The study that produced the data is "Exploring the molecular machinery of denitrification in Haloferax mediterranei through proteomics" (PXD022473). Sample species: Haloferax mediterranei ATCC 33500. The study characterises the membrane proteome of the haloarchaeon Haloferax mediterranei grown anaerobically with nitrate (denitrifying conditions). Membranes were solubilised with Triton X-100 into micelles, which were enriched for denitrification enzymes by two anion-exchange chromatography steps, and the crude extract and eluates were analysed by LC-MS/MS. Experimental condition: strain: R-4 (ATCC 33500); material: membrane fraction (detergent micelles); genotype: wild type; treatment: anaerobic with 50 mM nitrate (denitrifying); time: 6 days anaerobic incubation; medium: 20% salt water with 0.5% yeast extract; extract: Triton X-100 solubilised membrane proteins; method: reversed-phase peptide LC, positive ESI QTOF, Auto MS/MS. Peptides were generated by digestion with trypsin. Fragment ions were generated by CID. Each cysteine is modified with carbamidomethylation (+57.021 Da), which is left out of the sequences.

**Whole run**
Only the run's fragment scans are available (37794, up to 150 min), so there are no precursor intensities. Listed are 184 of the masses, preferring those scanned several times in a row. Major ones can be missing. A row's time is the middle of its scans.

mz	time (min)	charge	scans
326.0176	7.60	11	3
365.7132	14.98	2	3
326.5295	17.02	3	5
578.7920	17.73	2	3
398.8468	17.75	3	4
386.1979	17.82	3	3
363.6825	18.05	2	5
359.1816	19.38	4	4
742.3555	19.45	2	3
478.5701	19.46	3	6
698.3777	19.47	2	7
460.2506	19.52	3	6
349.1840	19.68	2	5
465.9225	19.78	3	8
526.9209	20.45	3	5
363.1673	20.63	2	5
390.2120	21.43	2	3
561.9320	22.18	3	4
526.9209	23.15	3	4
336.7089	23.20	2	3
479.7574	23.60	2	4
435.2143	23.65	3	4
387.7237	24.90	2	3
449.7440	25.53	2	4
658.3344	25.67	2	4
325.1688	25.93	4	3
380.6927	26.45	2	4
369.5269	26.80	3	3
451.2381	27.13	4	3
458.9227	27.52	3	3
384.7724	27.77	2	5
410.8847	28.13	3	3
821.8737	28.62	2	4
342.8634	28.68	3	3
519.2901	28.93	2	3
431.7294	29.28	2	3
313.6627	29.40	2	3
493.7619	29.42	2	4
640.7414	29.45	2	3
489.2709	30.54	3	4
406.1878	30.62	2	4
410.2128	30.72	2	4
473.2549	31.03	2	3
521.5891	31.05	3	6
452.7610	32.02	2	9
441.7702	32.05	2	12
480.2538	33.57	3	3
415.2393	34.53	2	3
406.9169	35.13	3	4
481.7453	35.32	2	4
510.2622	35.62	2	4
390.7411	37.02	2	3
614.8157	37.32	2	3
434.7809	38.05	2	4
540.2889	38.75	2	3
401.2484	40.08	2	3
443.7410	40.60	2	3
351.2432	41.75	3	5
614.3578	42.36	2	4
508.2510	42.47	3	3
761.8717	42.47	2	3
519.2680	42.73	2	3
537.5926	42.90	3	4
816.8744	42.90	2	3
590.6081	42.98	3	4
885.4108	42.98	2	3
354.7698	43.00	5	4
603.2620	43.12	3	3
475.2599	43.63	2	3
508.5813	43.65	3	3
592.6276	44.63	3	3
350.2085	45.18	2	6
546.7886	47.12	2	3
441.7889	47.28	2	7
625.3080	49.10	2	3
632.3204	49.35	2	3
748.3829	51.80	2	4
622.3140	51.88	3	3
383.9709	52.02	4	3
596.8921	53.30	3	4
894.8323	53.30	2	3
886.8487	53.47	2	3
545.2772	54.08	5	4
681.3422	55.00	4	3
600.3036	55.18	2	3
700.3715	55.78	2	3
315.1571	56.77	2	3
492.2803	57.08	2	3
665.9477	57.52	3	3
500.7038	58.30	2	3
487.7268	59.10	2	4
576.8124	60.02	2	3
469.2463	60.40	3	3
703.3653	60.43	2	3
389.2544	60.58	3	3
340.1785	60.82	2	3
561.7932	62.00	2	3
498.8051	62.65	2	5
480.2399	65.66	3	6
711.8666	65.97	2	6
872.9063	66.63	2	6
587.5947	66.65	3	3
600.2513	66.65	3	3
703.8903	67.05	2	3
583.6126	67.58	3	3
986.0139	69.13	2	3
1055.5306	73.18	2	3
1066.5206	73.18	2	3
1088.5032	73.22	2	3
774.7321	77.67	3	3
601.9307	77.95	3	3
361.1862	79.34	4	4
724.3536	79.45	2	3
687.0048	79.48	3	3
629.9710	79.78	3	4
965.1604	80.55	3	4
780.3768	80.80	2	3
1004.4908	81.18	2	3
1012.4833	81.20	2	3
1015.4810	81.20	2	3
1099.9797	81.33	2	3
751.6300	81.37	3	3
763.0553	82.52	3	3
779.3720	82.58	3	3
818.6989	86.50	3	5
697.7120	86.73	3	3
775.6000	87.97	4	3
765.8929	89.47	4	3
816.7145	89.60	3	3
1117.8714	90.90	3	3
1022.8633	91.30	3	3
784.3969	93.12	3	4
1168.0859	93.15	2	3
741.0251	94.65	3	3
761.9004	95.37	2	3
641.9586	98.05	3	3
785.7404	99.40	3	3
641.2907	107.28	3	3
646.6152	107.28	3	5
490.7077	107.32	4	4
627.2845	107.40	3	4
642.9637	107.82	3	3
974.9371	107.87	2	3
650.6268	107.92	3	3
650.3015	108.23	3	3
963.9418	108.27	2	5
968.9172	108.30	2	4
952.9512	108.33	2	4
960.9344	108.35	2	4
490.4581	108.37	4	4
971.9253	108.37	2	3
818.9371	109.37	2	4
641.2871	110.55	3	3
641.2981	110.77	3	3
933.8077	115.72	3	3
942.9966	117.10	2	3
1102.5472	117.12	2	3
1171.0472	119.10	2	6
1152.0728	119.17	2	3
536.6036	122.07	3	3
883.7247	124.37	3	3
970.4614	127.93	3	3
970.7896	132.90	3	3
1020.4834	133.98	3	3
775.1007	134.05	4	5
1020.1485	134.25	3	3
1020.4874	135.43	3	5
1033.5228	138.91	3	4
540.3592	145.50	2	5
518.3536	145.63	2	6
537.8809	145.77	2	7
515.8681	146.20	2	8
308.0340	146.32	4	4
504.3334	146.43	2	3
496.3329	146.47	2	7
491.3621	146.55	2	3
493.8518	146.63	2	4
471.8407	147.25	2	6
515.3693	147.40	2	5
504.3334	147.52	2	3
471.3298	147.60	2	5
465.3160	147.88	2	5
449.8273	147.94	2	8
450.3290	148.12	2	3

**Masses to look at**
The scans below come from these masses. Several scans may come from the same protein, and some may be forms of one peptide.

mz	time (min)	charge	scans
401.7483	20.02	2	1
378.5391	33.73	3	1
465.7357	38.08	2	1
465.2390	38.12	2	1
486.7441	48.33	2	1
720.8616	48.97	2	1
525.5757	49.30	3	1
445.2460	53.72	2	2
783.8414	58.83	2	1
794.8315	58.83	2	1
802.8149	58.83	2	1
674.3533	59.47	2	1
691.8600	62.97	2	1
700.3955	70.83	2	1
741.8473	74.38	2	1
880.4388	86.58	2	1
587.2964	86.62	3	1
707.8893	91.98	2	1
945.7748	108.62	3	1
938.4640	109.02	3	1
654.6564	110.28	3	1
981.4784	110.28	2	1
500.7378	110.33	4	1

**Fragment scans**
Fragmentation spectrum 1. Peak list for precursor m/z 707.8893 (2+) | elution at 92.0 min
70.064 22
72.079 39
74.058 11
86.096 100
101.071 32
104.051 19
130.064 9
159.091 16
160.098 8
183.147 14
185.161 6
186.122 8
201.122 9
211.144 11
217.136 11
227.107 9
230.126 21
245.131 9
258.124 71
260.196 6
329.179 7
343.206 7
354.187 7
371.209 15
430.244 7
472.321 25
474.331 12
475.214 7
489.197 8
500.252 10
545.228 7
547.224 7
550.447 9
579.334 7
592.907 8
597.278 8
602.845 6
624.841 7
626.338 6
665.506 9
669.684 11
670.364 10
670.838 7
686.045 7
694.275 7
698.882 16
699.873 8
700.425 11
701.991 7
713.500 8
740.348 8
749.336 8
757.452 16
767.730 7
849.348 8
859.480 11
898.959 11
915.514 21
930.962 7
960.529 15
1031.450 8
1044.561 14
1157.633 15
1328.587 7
Annotated peaks: 472.321 y4 | 700.425 y6 +LD | 757.452 y7 +G | 915.514 y9 +SA | 1044.561 y10 +E | 1157.633 y11 +L | 579.334 y11(2+) | 258.124 b2 +WA | 371.209 b3 +L | 500.252 b4 +E | 230.126 a2 | 343.206 a3 | 698.882 prec-H2O(2+) | 329.179 int. SAGL | 86.096 imm. L/I | 159.091 imm. W
Possible sequences:
  WALESAGLDLALR (very strong, 99%)
Source protein: Enolase (HFX_2343, I3R720)

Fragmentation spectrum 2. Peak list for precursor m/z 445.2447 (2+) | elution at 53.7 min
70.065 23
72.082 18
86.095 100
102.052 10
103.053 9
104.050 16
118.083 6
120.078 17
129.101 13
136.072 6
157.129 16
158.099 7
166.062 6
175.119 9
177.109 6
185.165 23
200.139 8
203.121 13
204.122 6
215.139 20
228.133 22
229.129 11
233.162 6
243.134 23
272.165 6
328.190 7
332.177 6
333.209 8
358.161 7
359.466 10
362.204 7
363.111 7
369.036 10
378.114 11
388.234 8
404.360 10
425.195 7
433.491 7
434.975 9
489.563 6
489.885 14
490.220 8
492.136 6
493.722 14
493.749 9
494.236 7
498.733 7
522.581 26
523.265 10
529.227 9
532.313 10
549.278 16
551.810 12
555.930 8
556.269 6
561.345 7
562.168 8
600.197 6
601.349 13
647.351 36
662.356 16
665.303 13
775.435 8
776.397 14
Annotated peaks: 175.119 y1 +R | 647.351 y5 | 776.397 y6 +E | 243.134 b2 +IE | 215.139 a2 | 86.095 imm. L/I | 104.050 imm. M
Possible sequences:
  IEMLLDR (moderate, 80%)
Source protein: Enolase (HFX_2343, I3R720), if the peptide is right

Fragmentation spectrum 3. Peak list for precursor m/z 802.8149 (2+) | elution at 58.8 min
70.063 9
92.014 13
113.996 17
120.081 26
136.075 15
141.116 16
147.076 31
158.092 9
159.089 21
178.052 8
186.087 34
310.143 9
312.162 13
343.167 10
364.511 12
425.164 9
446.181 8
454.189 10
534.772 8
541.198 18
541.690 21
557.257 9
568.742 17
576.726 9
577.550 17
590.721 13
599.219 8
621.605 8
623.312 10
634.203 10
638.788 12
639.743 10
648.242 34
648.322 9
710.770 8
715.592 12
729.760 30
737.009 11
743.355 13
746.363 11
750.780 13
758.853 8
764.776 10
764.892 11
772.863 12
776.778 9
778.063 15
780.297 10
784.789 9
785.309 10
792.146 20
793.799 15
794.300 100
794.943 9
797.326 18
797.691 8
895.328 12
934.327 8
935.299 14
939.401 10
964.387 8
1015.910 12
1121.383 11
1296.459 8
Annotated peaks: 147.076 y1 +Q | 310.143 y2 +Y | 425.164 y3 +D | 934.327 y8 | 186.087 b2 +NA | 895.328 b8 | 158.092 a2 | 793.799 prec-H2O(2+) | 794.300 prec-NH3(2+) | 136.075 imm. Y | 159.089 imm. W
Possible sequences:
  NAWIGEGEGEVDYQ with a calcium ion in place of two protons (+37.947 Da) (unlocalised) (weak, 40%)
Source protein: (4Fe-4S)-binding protein (nuoI, I3R388), if the peptide is right

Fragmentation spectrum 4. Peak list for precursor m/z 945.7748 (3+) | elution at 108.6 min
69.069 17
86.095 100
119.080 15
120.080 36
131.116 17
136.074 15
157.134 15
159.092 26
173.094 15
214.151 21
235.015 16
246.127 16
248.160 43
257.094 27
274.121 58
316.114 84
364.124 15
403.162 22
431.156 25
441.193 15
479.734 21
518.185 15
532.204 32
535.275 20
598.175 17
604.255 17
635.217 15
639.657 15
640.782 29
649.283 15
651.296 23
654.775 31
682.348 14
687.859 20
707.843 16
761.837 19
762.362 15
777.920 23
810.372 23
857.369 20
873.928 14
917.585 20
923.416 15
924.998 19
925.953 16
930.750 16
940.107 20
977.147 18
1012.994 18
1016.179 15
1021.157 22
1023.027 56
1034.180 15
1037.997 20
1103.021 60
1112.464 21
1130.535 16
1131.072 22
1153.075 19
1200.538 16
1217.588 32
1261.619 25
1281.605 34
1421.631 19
Annotated peaks: 248.160 y2 +TK | 535.275 y5 +TAD | 682.348 y6 +F | 479.734 y8(2+) +FE | 1200.538 y10 +QN | 651.296 y11(2+) +T | 707.843 y12(2+) +L | 1023.027 y18(2+) | 1103.021 y19(2+) +C | 1281.605 y22(2+) +EEV | 274.121 b2 +LC | 403.162 b3 +E | 532.204 b4 +E | 1421.631 b12 | 173.094 y3-H2O(2+) | 246.127 a2 | 940.107 prec-NH3(3+) | 86.095 imm. L/I | 120.080 imm. F
Possible sequences:
  LCEEVCPVDAILLTQNFEFTADTK plus a sodium ion in place of a proton (+21.982 Da), site not determined (strong, 90%)
Source protein: (4Fe-4S)-binding protein (nuoI, I3R388)

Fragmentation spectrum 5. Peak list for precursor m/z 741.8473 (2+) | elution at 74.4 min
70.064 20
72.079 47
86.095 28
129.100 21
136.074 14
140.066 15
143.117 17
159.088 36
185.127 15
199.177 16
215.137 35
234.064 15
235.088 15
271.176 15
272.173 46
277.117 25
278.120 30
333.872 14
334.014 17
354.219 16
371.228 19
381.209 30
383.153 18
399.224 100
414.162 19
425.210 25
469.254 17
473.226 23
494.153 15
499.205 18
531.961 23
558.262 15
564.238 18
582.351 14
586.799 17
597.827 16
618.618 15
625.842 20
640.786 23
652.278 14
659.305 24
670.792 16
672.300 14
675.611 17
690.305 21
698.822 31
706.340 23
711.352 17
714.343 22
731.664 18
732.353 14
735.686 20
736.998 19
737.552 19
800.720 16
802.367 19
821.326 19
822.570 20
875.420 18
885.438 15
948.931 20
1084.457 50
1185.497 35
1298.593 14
Annotated peaks: 1084.457 y10 | 1185.497 y11 +T | 1298.593 y12 +L | 399.224 b4 | 277.117 y2-H2O | 381.209 b4-H2O | 371.228 a4 | 70.064 imm. P | 86.095 imm. L/I
Possible sequences:
  SPLTPSNDPSGLEF, carrying a sodium ion in place of a proton (+21.982 Da) at an undetermined site (weak, 40%)
Source protein: Enolase (HFX_2343, I3R720), if the peptide is right

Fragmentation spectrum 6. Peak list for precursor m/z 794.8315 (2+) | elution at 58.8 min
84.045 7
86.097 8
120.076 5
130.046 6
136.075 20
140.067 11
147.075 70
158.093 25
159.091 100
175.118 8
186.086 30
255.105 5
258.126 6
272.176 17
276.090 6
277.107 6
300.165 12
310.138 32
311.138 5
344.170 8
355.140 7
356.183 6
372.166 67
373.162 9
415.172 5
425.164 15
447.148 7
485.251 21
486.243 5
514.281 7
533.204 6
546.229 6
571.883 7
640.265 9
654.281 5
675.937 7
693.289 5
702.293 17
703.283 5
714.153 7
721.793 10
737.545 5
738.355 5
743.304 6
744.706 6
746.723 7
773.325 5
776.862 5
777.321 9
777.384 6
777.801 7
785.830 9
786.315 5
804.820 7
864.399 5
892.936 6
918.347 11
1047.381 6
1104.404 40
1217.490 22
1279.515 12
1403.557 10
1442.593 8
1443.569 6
Annotated peaks: 147.075 y1 +Q | 310.138 y2 +Y | 425.164 y3 +D | 918.347 y8 | 1047.381 y9 +E | 1104.404 y10 +G | 1217.490 y11 +I | 1403.557 y12 +W | 186.086 b2 +NA | 372.166 b3 +W | 485.251 b4 +I | 1279.515 b12 | 1442.593 b13 +Y | 355.140 b3-NH3 | 654.281 b6-NH3 | 158.093 a2 | 344.170 a3 | 785.830 prec-H2O(2+) | 786.315 prec-NH3(2+) | 84.045 imm. E-H2O | 86.097 imm. L/I | 136.075 imm. Y | 159.091 imm. W
Possible sequences:
  NAWIGEGEGEVDYQ with a sodium ion in place of a proton (+21.982 Da); the site is not settled (strong, 90%)
Source protein: (4Fe-4S)-binding protein (nuoI, I3R388)

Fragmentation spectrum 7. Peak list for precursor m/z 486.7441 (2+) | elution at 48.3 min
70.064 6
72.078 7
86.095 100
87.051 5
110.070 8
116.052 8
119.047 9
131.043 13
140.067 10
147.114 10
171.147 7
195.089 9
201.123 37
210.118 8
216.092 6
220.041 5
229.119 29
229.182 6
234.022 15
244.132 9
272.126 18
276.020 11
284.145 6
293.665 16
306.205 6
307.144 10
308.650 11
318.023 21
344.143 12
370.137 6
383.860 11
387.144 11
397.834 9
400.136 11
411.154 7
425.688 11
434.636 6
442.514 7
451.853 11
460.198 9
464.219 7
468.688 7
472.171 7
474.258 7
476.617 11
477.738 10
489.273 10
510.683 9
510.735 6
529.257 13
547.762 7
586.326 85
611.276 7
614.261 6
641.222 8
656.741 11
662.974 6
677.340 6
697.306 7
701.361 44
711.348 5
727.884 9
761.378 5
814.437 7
Annotated peaks: 489.273 y4 | 586.326 y5 +P | 293.665 y5(2+) | 701.361 y6 +D | 814.437 y7 +I | 272.126 b2 +(carb)-DI | 387.144 b3 +D | 131.043 a1 | 244.132 a2 | 477.738 prec-H2O(2+) | 70.064 imm. P | 86.095 imm. L/I
Possible sequences:
  (carb)-DIDPLNSR (moderate, 80%)
Source protein: (4Fe-4S)-binding protein (nuoI, I3R388), if the peptide is right

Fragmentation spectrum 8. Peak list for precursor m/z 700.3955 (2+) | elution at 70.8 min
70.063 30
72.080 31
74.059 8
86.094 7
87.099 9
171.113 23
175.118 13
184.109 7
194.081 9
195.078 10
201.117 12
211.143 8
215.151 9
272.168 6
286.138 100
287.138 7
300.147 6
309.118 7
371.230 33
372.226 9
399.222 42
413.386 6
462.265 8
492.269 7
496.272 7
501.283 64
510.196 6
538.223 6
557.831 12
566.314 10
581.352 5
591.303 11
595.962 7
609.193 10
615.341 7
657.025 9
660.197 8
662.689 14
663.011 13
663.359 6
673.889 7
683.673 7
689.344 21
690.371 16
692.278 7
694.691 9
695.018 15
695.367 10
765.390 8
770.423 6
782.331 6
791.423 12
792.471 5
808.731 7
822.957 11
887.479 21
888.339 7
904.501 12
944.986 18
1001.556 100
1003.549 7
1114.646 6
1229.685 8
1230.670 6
Annotated peaks: 175.118 y1 +R | 462.265 y4 +SVT | 591.303 y5 +E | 690.371 y6 +V | 791.423 y7 +T | 904.501 y8 +L | 1001.556 y9 +P | 501.283 y9(2+) | 1114.646 y10 +L | 557.831 y10(2+) | 1229.685 y11 +D | 615.341 y11(2+) | 171.113 b2 +VA | 286.138 b3 +D | 399.222 b4 +L | 496.272 b5 +P | 887.479 y8-NH3 | 371.230 a4 | 211.143 int. LP | 70.063 imm. P | 72.080 imm. V | 74.059 imm. T | 86.094 imm. L/I
Possible sequences:
  VADLPLTVESVTR (very strong, 99%)
Source protein: Enolase (HFX_2343, I3R720)

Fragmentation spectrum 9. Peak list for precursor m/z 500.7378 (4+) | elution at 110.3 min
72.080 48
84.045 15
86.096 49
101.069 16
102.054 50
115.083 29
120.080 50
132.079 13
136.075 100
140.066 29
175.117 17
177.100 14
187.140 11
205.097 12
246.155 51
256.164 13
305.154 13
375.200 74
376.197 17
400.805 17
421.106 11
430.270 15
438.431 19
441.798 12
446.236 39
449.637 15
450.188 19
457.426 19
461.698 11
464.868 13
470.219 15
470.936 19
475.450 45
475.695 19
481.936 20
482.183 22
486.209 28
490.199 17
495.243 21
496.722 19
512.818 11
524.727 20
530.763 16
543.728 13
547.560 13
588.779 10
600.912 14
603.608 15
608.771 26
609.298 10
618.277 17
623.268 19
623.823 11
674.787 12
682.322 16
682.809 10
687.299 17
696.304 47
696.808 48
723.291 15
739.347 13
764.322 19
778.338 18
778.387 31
Annotated peaks: 175.117 y1 +R | 246.155 y2 +A | 375.200 y3 +E | 446.236 y4 +A | 609.298 y5 +Y | 305.154 y5(2+) | 205.097 b2 +FG | 177.100 a2 | 72.080 imm. V | 84.045 imm. E-H2O | 86.096 imm. L/I | 102.054 imm. E | 120.080 imm. F | 136.075 imm. Y
Possible sequences:
  FGTVESLFETIEYAEAR with a potassium ion in place of a proton (+37.956 Da); the site is not settled (weak, 40%)
Source protein: Enolase (HFX_2343, I3R720), if the peptide is right

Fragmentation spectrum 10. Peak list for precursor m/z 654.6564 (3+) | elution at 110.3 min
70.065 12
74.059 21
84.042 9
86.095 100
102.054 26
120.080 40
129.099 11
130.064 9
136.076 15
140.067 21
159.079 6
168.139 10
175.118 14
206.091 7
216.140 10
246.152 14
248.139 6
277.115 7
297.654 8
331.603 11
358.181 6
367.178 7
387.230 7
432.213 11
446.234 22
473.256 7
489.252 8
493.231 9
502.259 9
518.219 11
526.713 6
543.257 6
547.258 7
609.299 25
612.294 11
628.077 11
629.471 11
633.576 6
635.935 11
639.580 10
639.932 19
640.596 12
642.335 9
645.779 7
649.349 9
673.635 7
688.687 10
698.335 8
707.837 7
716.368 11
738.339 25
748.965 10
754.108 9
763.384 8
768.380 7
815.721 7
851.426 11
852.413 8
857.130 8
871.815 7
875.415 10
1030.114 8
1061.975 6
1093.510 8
Annotated peaks: 175.118 y1 +R | 246.152 y2 +A | 446.234 y4 +AE | 609.299 y5 +Y | 738.339 y6 +E | 851.426 y7 +I | 716.368 b7-H2O | 1093.510 b10-H2O | 74.059 imm. T | 86.095 imm. L/I | 102.054 imm. E | 120.080 imm. F | 136.076 imm. Y
Possible sequences:
  FGTVESLFETIEYAEAR (strong, 90%)
Source protein: Enolase (HFX_2343, I3R720)

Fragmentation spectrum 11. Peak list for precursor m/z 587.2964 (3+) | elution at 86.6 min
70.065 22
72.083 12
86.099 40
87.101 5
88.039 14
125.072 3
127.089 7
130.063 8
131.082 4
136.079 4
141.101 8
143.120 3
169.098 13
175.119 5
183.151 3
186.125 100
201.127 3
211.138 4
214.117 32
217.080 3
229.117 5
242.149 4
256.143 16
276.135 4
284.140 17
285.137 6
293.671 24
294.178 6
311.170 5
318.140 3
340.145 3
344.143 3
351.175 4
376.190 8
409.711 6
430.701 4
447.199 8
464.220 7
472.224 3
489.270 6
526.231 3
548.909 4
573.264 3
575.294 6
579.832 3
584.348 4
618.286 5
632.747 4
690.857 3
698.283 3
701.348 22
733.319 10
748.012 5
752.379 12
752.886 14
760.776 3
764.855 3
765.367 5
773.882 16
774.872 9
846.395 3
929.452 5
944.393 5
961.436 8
Annotated peaks: 175.119 y1 +R | 376.190 y3 +NS | 489.270 y4 +L | 293.671 y5(2+) +P | 701.348 y6 +D | 351.175 y6(2+) | 929.452 y8 +DI | 773.882 y12(2+) | 214.117 b2 +NV | 311.170 b3 +P | 765.367 y12-NH3(2+) | 186.125 a2 | 229.117 int. DI | 256.143 int. PW-CO | 284.140 int. PW | 344.143 int. DID | 447.199 int. PWY | 70.065 imm. P | 72.083 imm. V | 86.099 imm. L/I | 88.039 imm. D | 87.101 imm. L/I 13C
Possible sequences:
  NVPWYK(carb)DIDPLNSR (strong, 85%)
Source protein: (4Fe-4S)-binding protein (nuoI, I3R388)

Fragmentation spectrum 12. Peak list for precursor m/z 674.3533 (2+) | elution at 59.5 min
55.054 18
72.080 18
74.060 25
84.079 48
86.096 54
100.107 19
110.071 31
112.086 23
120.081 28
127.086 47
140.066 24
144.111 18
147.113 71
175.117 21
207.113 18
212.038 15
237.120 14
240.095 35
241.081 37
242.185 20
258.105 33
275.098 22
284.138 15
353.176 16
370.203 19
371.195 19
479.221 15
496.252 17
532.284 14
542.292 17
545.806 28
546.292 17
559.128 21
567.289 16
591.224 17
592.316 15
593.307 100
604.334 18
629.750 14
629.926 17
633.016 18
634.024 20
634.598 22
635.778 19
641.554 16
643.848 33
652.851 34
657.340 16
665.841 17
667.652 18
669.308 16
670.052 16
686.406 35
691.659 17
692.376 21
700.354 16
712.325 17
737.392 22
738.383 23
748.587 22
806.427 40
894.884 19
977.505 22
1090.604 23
Annotated peaks: 147.113 y1 +K | 496.252 y3 +WY | 593.307 y4 +P | 692.376 y5 +V | 806.427 y6 +N | 977.505 y7 +K(carb) | 1090.604 y8 +L | 545.806 y8(2+) | 258.105 b2 +EQ | 371.195 b3 +L | 542.292 b4 +K(carb) | 479.221 y3-NH3 | 240.095 b2-H2O | 241.081 b2-NH3 | 353.176 b3-H2O | 737.392 b6-H2O | 738.383 b6-NH3 | 665.841 prec-NH3(2+) | 284.138 int. PW | 72.080 imm. V | 84.079 imm. K-NH3 | 86.096 imm. L/I
Possible sequences:
  EQLK(carb)NVPWYK (strong, 90%)
Source protein: (4Fe-4S)-binding protein (nuoI, I3R388)

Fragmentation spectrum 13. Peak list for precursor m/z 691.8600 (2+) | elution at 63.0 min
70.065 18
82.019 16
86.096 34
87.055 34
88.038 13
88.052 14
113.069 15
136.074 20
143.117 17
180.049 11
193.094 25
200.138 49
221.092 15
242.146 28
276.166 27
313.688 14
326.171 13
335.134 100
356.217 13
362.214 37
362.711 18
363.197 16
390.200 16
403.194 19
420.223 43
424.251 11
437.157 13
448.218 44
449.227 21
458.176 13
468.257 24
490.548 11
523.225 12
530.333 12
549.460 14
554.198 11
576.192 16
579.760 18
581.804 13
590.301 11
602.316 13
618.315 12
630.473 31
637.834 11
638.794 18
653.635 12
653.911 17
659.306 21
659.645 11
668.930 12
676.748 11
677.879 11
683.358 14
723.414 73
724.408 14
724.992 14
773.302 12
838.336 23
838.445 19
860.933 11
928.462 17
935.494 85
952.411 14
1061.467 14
Annotated peaks: 313.688 y6(2+) | 723.414 y7 +P | 362.214 y7(2+) | 838.445 y8 +D | 935.494 y9 +P | 468.257 y9(2+) | 581.804 y11(2+) +NL | 221.092 b2 +GY | 335.134 b3 +N | 448.218 b4 +L | 193.094 a2 | 420.223 a4 | 326.171 int. LPD | 70.065 imm. P | 86.096 imm. L/I | 87.055 imm. N | 136.074 imm. Y
Possible sequences:
  GYNLPDPPSGLPR (very strong, 99%)
Source protein: Enolase (HFX_2343, I3R720)

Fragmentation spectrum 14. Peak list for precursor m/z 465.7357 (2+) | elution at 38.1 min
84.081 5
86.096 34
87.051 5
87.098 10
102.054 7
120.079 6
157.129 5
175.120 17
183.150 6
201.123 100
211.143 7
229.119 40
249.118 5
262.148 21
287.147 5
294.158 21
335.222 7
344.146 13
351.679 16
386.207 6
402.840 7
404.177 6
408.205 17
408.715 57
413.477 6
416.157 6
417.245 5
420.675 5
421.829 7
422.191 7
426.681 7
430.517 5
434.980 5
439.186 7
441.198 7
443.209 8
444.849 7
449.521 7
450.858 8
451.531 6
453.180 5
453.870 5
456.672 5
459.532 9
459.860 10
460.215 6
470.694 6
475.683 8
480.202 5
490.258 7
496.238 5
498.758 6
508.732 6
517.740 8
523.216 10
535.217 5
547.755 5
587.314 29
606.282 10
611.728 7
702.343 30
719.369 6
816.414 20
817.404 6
Annotated peaks: 175.120 y1 +R | 262.148 y2 +S | 490.258 y4 +LN(deam) | 587.314 y5 +P | 294.158 y5(2+) | 702.343 y6 +D | 351.679 y6(2+) | 229.119 b2 +DI | 344.146 b3 +D | 441.198 b4 +P | 201.123 a2 | 183.150 int. PL-CO | 211.143 int. PL | 86.096 imm. L/I
Possible sequences:
  DIDPLN(deam)SR (strong, 90%)
Source protein: (4Fe-4S)-binding protein (nuoI, I3R388)

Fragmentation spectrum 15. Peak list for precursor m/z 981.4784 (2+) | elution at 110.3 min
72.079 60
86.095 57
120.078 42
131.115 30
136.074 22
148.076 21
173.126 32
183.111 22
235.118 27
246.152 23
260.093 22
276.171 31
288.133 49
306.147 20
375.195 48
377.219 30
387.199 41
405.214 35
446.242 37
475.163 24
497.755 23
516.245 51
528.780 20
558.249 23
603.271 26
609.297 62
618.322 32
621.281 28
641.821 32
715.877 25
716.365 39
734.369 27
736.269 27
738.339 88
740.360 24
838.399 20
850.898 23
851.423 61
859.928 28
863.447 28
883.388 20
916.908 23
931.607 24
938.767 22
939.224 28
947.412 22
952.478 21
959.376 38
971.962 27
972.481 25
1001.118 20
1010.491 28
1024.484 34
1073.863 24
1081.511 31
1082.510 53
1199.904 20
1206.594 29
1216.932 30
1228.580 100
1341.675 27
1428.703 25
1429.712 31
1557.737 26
Same neutral mass as scan 10, at another charge and at about the same time. The peaks in common include scan 10's y2, y4, y5, y6 and y7.
Annotated peaks: 246.152 y2 +AR | 375.195 y3 +E | 446.242 y4 +A | 609.297 y5 +Y | 738.339 y6 +E | 851.423 y7 +I | 952.478 y8 +T | 1081.511 y9 +E | 1228.580 y10 +F | 1341.675 y11 +L | 1428.703 y12 +S | 1557.737 y13 +E | 306.147 b3 +FGT | 405.214 b4 +V | 621.281 b6 +ES | 734.369 b7 +L | 1010.491 b9 +FE | 288.133 b3-H2O | 387.199 b4-H2O | 516.245 b5-H2O | 603.271 b6-H2O | 716.365 b7-H2O | 1206.594 b11-H2O | 377.219 a4 | 972.481 prec-H2O(2+) | 72.079 imm. V | 86.095 imm. L/I | 136.074 imm. Y | 1429.712 y12 13C
Possible sequences:
  FGTVESLFETIEYAEAR (very strong, 99%)
Source protein: Enolase (HFX_2343, I3R720)

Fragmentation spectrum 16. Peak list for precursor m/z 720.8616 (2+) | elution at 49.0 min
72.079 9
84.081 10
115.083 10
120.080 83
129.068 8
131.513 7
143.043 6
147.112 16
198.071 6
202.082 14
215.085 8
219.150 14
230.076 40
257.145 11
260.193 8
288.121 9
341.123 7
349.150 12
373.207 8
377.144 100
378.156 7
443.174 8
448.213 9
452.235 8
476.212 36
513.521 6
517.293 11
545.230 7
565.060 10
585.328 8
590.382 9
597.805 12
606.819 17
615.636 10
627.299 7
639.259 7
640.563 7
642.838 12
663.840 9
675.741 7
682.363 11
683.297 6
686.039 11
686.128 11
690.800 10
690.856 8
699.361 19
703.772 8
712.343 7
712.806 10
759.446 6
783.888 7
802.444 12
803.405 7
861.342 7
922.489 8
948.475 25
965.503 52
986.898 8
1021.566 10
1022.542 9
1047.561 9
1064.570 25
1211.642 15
Annotated peaks: 147.112 y1 +K | 260.193 y2 +L | 517.293 y4 +EQ | 802.444 y6 +NK(carb) | 965.503 y7 +Y | 1064.570 y8 +V | 1211.642 y9 +F | 663.840 y10(2+) +D | 230.076 b2 +ND | 377.144 b3 +F | 476.212 b4 +V | 948.475 y7-NH3 | 1047.561 y8-NH3 | 597.805 y9-NH3(2+) | 202.082 a2 | 349.150 a3 | 712.343 prec-NH3(2+) | 72.079 imm. V | 84.081 imm. K-NH3 | 120.080 imm. F
Possible sequences:
  NDFVYNK(carb)EQLK (strong, 85%)
Source protein: (4Fe-4S)-binding protein (nuoI, I3R388)

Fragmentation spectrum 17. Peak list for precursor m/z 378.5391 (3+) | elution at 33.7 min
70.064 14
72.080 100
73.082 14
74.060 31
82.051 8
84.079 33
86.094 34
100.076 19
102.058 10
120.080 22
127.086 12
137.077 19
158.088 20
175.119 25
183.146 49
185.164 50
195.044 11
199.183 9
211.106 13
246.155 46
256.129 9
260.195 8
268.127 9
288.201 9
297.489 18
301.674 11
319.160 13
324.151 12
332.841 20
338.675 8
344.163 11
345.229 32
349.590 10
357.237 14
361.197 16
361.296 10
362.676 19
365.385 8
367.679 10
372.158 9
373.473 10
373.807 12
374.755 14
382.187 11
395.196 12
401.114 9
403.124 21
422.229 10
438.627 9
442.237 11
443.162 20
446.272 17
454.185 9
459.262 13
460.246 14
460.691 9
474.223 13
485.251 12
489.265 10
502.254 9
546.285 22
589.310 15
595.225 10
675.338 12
Annotated peaks: 175.119 y1 +R | 246.155 y2 +A | 345.229 y3 +V | 459.262 y4 +N | 675.338 b5 | 395.196 b6(2+) +N | 442.237 y4-NH3 | 589.310 y5-NH3 | 502.254 y8-NH3(2+) | 127.086 b2-NH3(2+) | 256.129 b4-NH3(2+) | 72.080 imm. V | 86.094 imm. L/I | 120.080 imm. F | 73.082 imm. V 13C
Possible sequences:
  LREEFNVAR (strong, 95%)
Source protein: YlbF family regulator (HFX_1720, I3R5B6)

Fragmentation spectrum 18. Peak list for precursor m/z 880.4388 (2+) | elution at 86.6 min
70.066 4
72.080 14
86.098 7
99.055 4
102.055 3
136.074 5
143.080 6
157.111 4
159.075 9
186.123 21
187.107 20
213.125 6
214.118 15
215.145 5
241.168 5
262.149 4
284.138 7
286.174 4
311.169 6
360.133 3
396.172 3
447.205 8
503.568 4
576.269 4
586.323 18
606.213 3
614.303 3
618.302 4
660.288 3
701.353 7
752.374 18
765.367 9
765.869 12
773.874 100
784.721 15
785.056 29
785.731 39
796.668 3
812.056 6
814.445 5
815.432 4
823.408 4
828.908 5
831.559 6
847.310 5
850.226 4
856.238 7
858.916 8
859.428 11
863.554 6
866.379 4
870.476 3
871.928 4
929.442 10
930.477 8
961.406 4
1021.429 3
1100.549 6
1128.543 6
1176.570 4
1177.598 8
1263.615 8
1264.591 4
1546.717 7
Same neutral mass as scan 11, at another charge and at about the same time. Recurring here: scan 11's b2, b3, y6, y8 and y12(2+).
Annotated peaks: 262.149 y2 +SR | 586.323 y5 +PLN | 701.353 y6 +D | 814.445 y7 +I | 929.442 y8 +D | 1100.549 y9 +K(carb) | 1263.615 y10 +Y | 773.874 y12(2+) +PW | 823.408 y13(2+) +V | 214.118 b2 +NV | 311.169 b3 +P | 765.367 y12-NH3(2+) | 186.123 a2 | 871.928 prec-NH3(2+) | 284.138 int. PW | 70.066 imm. P | 72.080 imm. V | 86.098 imm. L/I | 136.074 imm. Y | 765.869 y12-NH3(2+) 13C
Possible sequences:
  NVPWYK(carb)DIDPLNSR (strong, 90%)
Source protein: (4Fe-4S)-binding protein (nuoI, I3R388)

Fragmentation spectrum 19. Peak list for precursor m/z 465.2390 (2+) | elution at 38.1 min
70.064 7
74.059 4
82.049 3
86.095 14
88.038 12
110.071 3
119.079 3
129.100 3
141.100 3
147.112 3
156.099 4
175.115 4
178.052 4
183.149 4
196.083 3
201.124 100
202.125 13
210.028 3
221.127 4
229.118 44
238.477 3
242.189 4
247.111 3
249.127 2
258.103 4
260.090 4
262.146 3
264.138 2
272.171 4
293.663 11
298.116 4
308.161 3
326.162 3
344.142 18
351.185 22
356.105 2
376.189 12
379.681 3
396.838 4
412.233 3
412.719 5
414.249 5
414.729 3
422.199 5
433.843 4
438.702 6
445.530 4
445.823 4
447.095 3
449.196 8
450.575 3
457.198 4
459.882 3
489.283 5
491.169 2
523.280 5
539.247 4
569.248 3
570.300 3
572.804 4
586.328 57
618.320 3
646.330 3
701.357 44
Compared with scan 14, this peptide measures about 0.99 Da lighter. Shared peaks include that scan's b2, b3 and y2. Shifted by that mass, divided by the ion's charge: scan 14's y5 to 586.328, y5(2+) to 293.663, y6 to 701.357, y6(2+) to 351.185.
Annotated peaks: 262.146 y2 +SR | 376.189 y3 +N | 489.283 y4 +L | 586.328 y5 +P | 293.663 y5(2+) | 701.357 y6 +D | 351.185 y6(2+) | 229.118 b2 +DI | 344.142 b3 +D | 88.038 a1 | 201.124 a2 | 70.064 imm. P | 86.095 imm. L/I
Possible sequences:
  DIDPLNSR (strong, 95%)
Source protein: (4Fe-4S)-binding protein (nuoI, I3R388)

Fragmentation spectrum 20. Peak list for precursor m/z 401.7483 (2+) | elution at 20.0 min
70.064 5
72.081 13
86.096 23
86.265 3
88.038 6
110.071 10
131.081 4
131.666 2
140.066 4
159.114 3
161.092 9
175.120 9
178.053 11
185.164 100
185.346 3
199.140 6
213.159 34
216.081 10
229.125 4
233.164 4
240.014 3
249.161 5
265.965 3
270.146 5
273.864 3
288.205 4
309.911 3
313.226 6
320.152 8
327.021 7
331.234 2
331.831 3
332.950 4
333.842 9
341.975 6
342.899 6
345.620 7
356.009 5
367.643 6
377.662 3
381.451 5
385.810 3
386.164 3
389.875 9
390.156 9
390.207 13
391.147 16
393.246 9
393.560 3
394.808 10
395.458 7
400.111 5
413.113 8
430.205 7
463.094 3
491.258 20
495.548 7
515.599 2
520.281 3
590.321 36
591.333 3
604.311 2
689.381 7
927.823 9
Annotated peaks: 175.120 y1 +R | 390.207 y4 +SGA | 491.258 y5 +T | 590.321 y6 +V | 689.381 y7 +V | 213.159 b2 +LV | 229.125 y2-NH3 | 185.164 a2 | 72.081 imm. V | 86.096 imm. L/I
Possible sequences:
  LVVTSGAR (moderate, 75%)
Source protein: cytidine deaminase (cdd, I3R535), if the peptide is right

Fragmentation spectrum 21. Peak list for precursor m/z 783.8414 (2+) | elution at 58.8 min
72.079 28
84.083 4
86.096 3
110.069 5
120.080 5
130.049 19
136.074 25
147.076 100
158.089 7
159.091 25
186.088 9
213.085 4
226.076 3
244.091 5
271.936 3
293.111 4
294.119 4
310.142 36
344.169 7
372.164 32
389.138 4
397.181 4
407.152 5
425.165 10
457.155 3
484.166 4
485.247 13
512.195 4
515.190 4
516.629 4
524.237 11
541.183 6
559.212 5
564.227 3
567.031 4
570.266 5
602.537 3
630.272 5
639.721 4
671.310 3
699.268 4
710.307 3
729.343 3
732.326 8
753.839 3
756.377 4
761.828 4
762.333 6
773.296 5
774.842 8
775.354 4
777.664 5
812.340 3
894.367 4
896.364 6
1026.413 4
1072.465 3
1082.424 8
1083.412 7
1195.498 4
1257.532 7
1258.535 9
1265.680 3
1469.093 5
Compared with scan 6, this peptide measures about 21.98 Da lighter. Recurring here: that scan's b2, b3, b4, y1, y2 and y3. Shifted by that mass: scan 6's b12 to 1257.532, y8 to 896.364, y10 to 1082.424, y11 to 1195.498.
Annotated peaks: 147.076 y1 +Q | 310.142 y2 +Y | 425.165 y3 +D | 524.237 y4 +V | 710.307 y6 +GE | 896.364 y8 +GE | 1082.424 y10 +GE | 1195.498 y11 +I | 186.088 b2 +NA | 372.164 b3 +W | 485.247 b4 +I | 671.310 b6 +GE | 1257.532 b12 | 130.049 y1-NH3 | 293.111 y2-NH3 | 407.152 y3-H2O | 1026.413 b10-NH3 | 344.169 a3 | 774.842 prec-H2O(2+) | 244.091 int. GEG | 72.079 imm. V | 86.096 imm. L/I | 136.074 imm. Y | 159.091 imm. W | 1258.535 b12 13C
Possible sequences:
  NAWIGEGEGEVDYQ (very strong, 99%)
Source protein: (4Fe-4S)-binding protein (nuoI, I3R388)

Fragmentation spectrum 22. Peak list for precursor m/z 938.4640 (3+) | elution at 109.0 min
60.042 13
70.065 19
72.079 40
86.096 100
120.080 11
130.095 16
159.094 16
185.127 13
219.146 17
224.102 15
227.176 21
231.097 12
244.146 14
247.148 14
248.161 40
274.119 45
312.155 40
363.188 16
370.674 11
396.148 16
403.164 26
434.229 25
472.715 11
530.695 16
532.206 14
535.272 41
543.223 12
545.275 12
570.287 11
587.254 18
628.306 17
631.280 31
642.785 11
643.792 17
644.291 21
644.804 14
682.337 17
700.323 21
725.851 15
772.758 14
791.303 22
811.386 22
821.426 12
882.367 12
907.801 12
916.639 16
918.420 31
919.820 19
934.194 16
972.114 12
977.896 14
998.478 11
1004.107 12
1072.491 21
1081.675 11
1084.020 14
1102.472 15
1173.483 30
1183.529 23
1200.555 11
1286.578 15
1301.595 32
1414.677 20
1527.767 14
Relative to scan 4, this peptide measures about 21.93 Da lighter. The peaks in common include scan 4's b2, b3, b4, y2, y5, y6 and y10.
Annotated peaks: 248.161 y2 +TK | 363.188 y3 +D | 434.229 y4 +A | 535.272 y5 +T | 682.337 y6 +F | 811.386 y7 +E | 1072.491 y9 +NF | 1200.555 y10 +Q | 1301.595 y11 +T | 1414.677 y12 +L | 1527.767 y13 +L | 274.119 b2 +LC | 403.164 b3 +E | 532.206 b4 +E | 631.280 b5 +V | 791.303 b6 +C | 1102.472 b9 +PVD | 1173.483 b10 +A | 1286.578 b11 +I | 1183.529 y10-NH3 | 642.785 y11-NH3(2+) | 185.127 int. AI | 227.176 int. IL | 312.155 int. PVD | 70.065 imm. P | 72.079 imm. V | 86.096 imm. L/I | 120.080 imm. F
Possible sequences:
  LCEEVCPVDAILLTQNFEFTADTK (strong, 90%)
Source protein: (4Fe-4S)-binding protein (nuoI, I3R388)

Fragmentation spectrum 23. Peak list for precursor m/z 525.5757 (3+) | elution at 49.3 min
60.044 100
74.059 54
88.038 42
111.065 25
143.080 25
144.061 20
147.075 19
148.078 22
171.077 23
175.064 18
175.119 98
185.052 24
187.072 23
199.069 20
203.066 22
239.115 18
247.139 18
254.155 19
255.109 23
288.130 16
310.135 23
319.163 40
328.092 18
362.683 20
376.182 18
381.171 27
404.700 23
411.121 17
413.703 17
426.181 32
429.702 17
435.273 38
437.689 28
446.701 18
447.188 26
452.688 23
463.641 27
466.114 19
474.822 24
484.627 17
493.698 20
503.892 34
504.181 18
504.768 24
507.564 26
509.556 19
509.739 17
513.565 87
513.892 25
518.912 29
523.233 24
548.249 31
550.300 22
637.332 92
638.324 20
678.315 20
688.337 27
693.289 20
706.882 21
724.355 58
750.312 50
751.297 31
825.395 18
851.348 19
Annotated peaks: 175.119 y1 +R | 435.273 y3 +FL | 550.300 y4 +D | 637.332 y5 +S | 319.163 y5(2+) | 724.355 y6 +S | 362.683 y6(2+) | 825.395 y7 +T | 548.249 b4 | 750.312 b6 +SD | 851.348 b7 +T | 426.181 b7(2+) | 404.700 y7-NH3(2+) | 255.109 b2-NH3 | 88.038 a1 | 60.044 imm. S | 74.059 imm. T
Possible sequences:
  DRFESDTSSDFLR (very strong, 99%)
Source protein: Enolase (HFX_2343, I3R720)

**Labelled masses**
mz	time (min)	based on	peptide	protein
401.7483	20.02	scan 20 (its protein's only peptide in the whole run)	LVVTSGAR (uncertain)	cdd, if the peptide is right (rests on one peptide)
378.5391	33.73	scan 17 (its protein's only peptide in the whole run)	LREEFNVAR	YlbF family regulator (I3R5B6) (rests on one peptide)
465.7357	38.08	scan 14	DIDPLN(deam)SR	nuoI
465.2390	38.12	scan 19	DIDPLNSR	nuoI
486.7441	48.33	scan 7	(carb)-DIDPLNSR (uncertain)	nuoI, if the peptide is right
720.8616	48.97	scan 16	NDFVYNK(carb)EQLK	nuoI
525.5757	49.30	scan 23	DRFESDTSSDFLR	Enolase (I3R720)
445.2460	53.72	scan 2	IEMLLDR (uncertain)	Enolase (I3R720), if the peptide is right
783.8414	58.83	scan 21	NAWIGEGEGEVDYQ	nuoI
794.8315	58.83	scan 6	NAWIGEGEGEVDYQ plus a sodium ion in place of a proton (+21.982 Da), site not determined	nuoI
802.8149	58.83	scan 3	NAWIGEGEGEVDYQ and a calcium ion in place of two protons (+37.947 Da), position not fixed by the fragments (only a guess)	nuoI, if the peptide is right
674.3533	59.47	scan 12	EQLK(carb)NVPWYK	nuoI
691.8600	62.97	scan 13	GYNLPDPPSGLPR	Enolase (I3R720)
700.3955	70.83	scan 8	VADLPLTVESVTR	Enolase (I3R720)
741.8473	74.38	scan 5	SPLTPSNDPSGLEF, carrying a sodium ion in place of a proton (+21.982 Da) at an undetermined site (only a guess)	Enolase (I3R720), if the peptide is right
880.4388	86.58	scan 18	NVPWYK(carb)DIDPLNSR	nuoI
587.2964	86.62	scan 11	NVPWYK(carb)DIDPLNSR	nuoI
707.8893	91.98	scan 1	WALESAGLDLALR	Enolase (I3R720)
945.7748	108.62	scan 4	LCEEVCPVDAILLTQNFEFTADTK + a sodium ion in place of a proton (+21.982 Da) (site open)	nuoI
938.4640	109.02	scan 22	LCEEVCPVDAILLTQNFEFTADTK	nuoI
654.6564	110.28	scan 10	FGTVESLFETIEYAEAR	Enolase (I3R720)
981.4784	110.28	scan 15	FGTVESLFETIEYAEAR	Enolase (I3R720)
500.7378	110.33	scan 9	FGTVESLFETIEYAEAR + a potassium ion in place of a proton (+37.956 Da) (site open) (only a guess)	Enolase (I3R720), if the peptide is right

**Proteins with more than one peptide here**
- Scans 1, 8, 10, 13, 15 and 23: 5 peptides of Enolase (HFX_2343, I3R720). These scans cover residues 7-32, 107-119, 271-287 and 325-337 of its 351 residues. Scans 2, 5 and 9 may belong here too.
- Scans 4, 6, 11, 12, 14, 16, 18, 19, 21 and 22: 6 peptides of (4Fe-4S)-binding protein (nuoI, I3R388). These scans cover residues 87-135 and 140-153 of its 153 residues. Scans 3 and 7 may belong here too.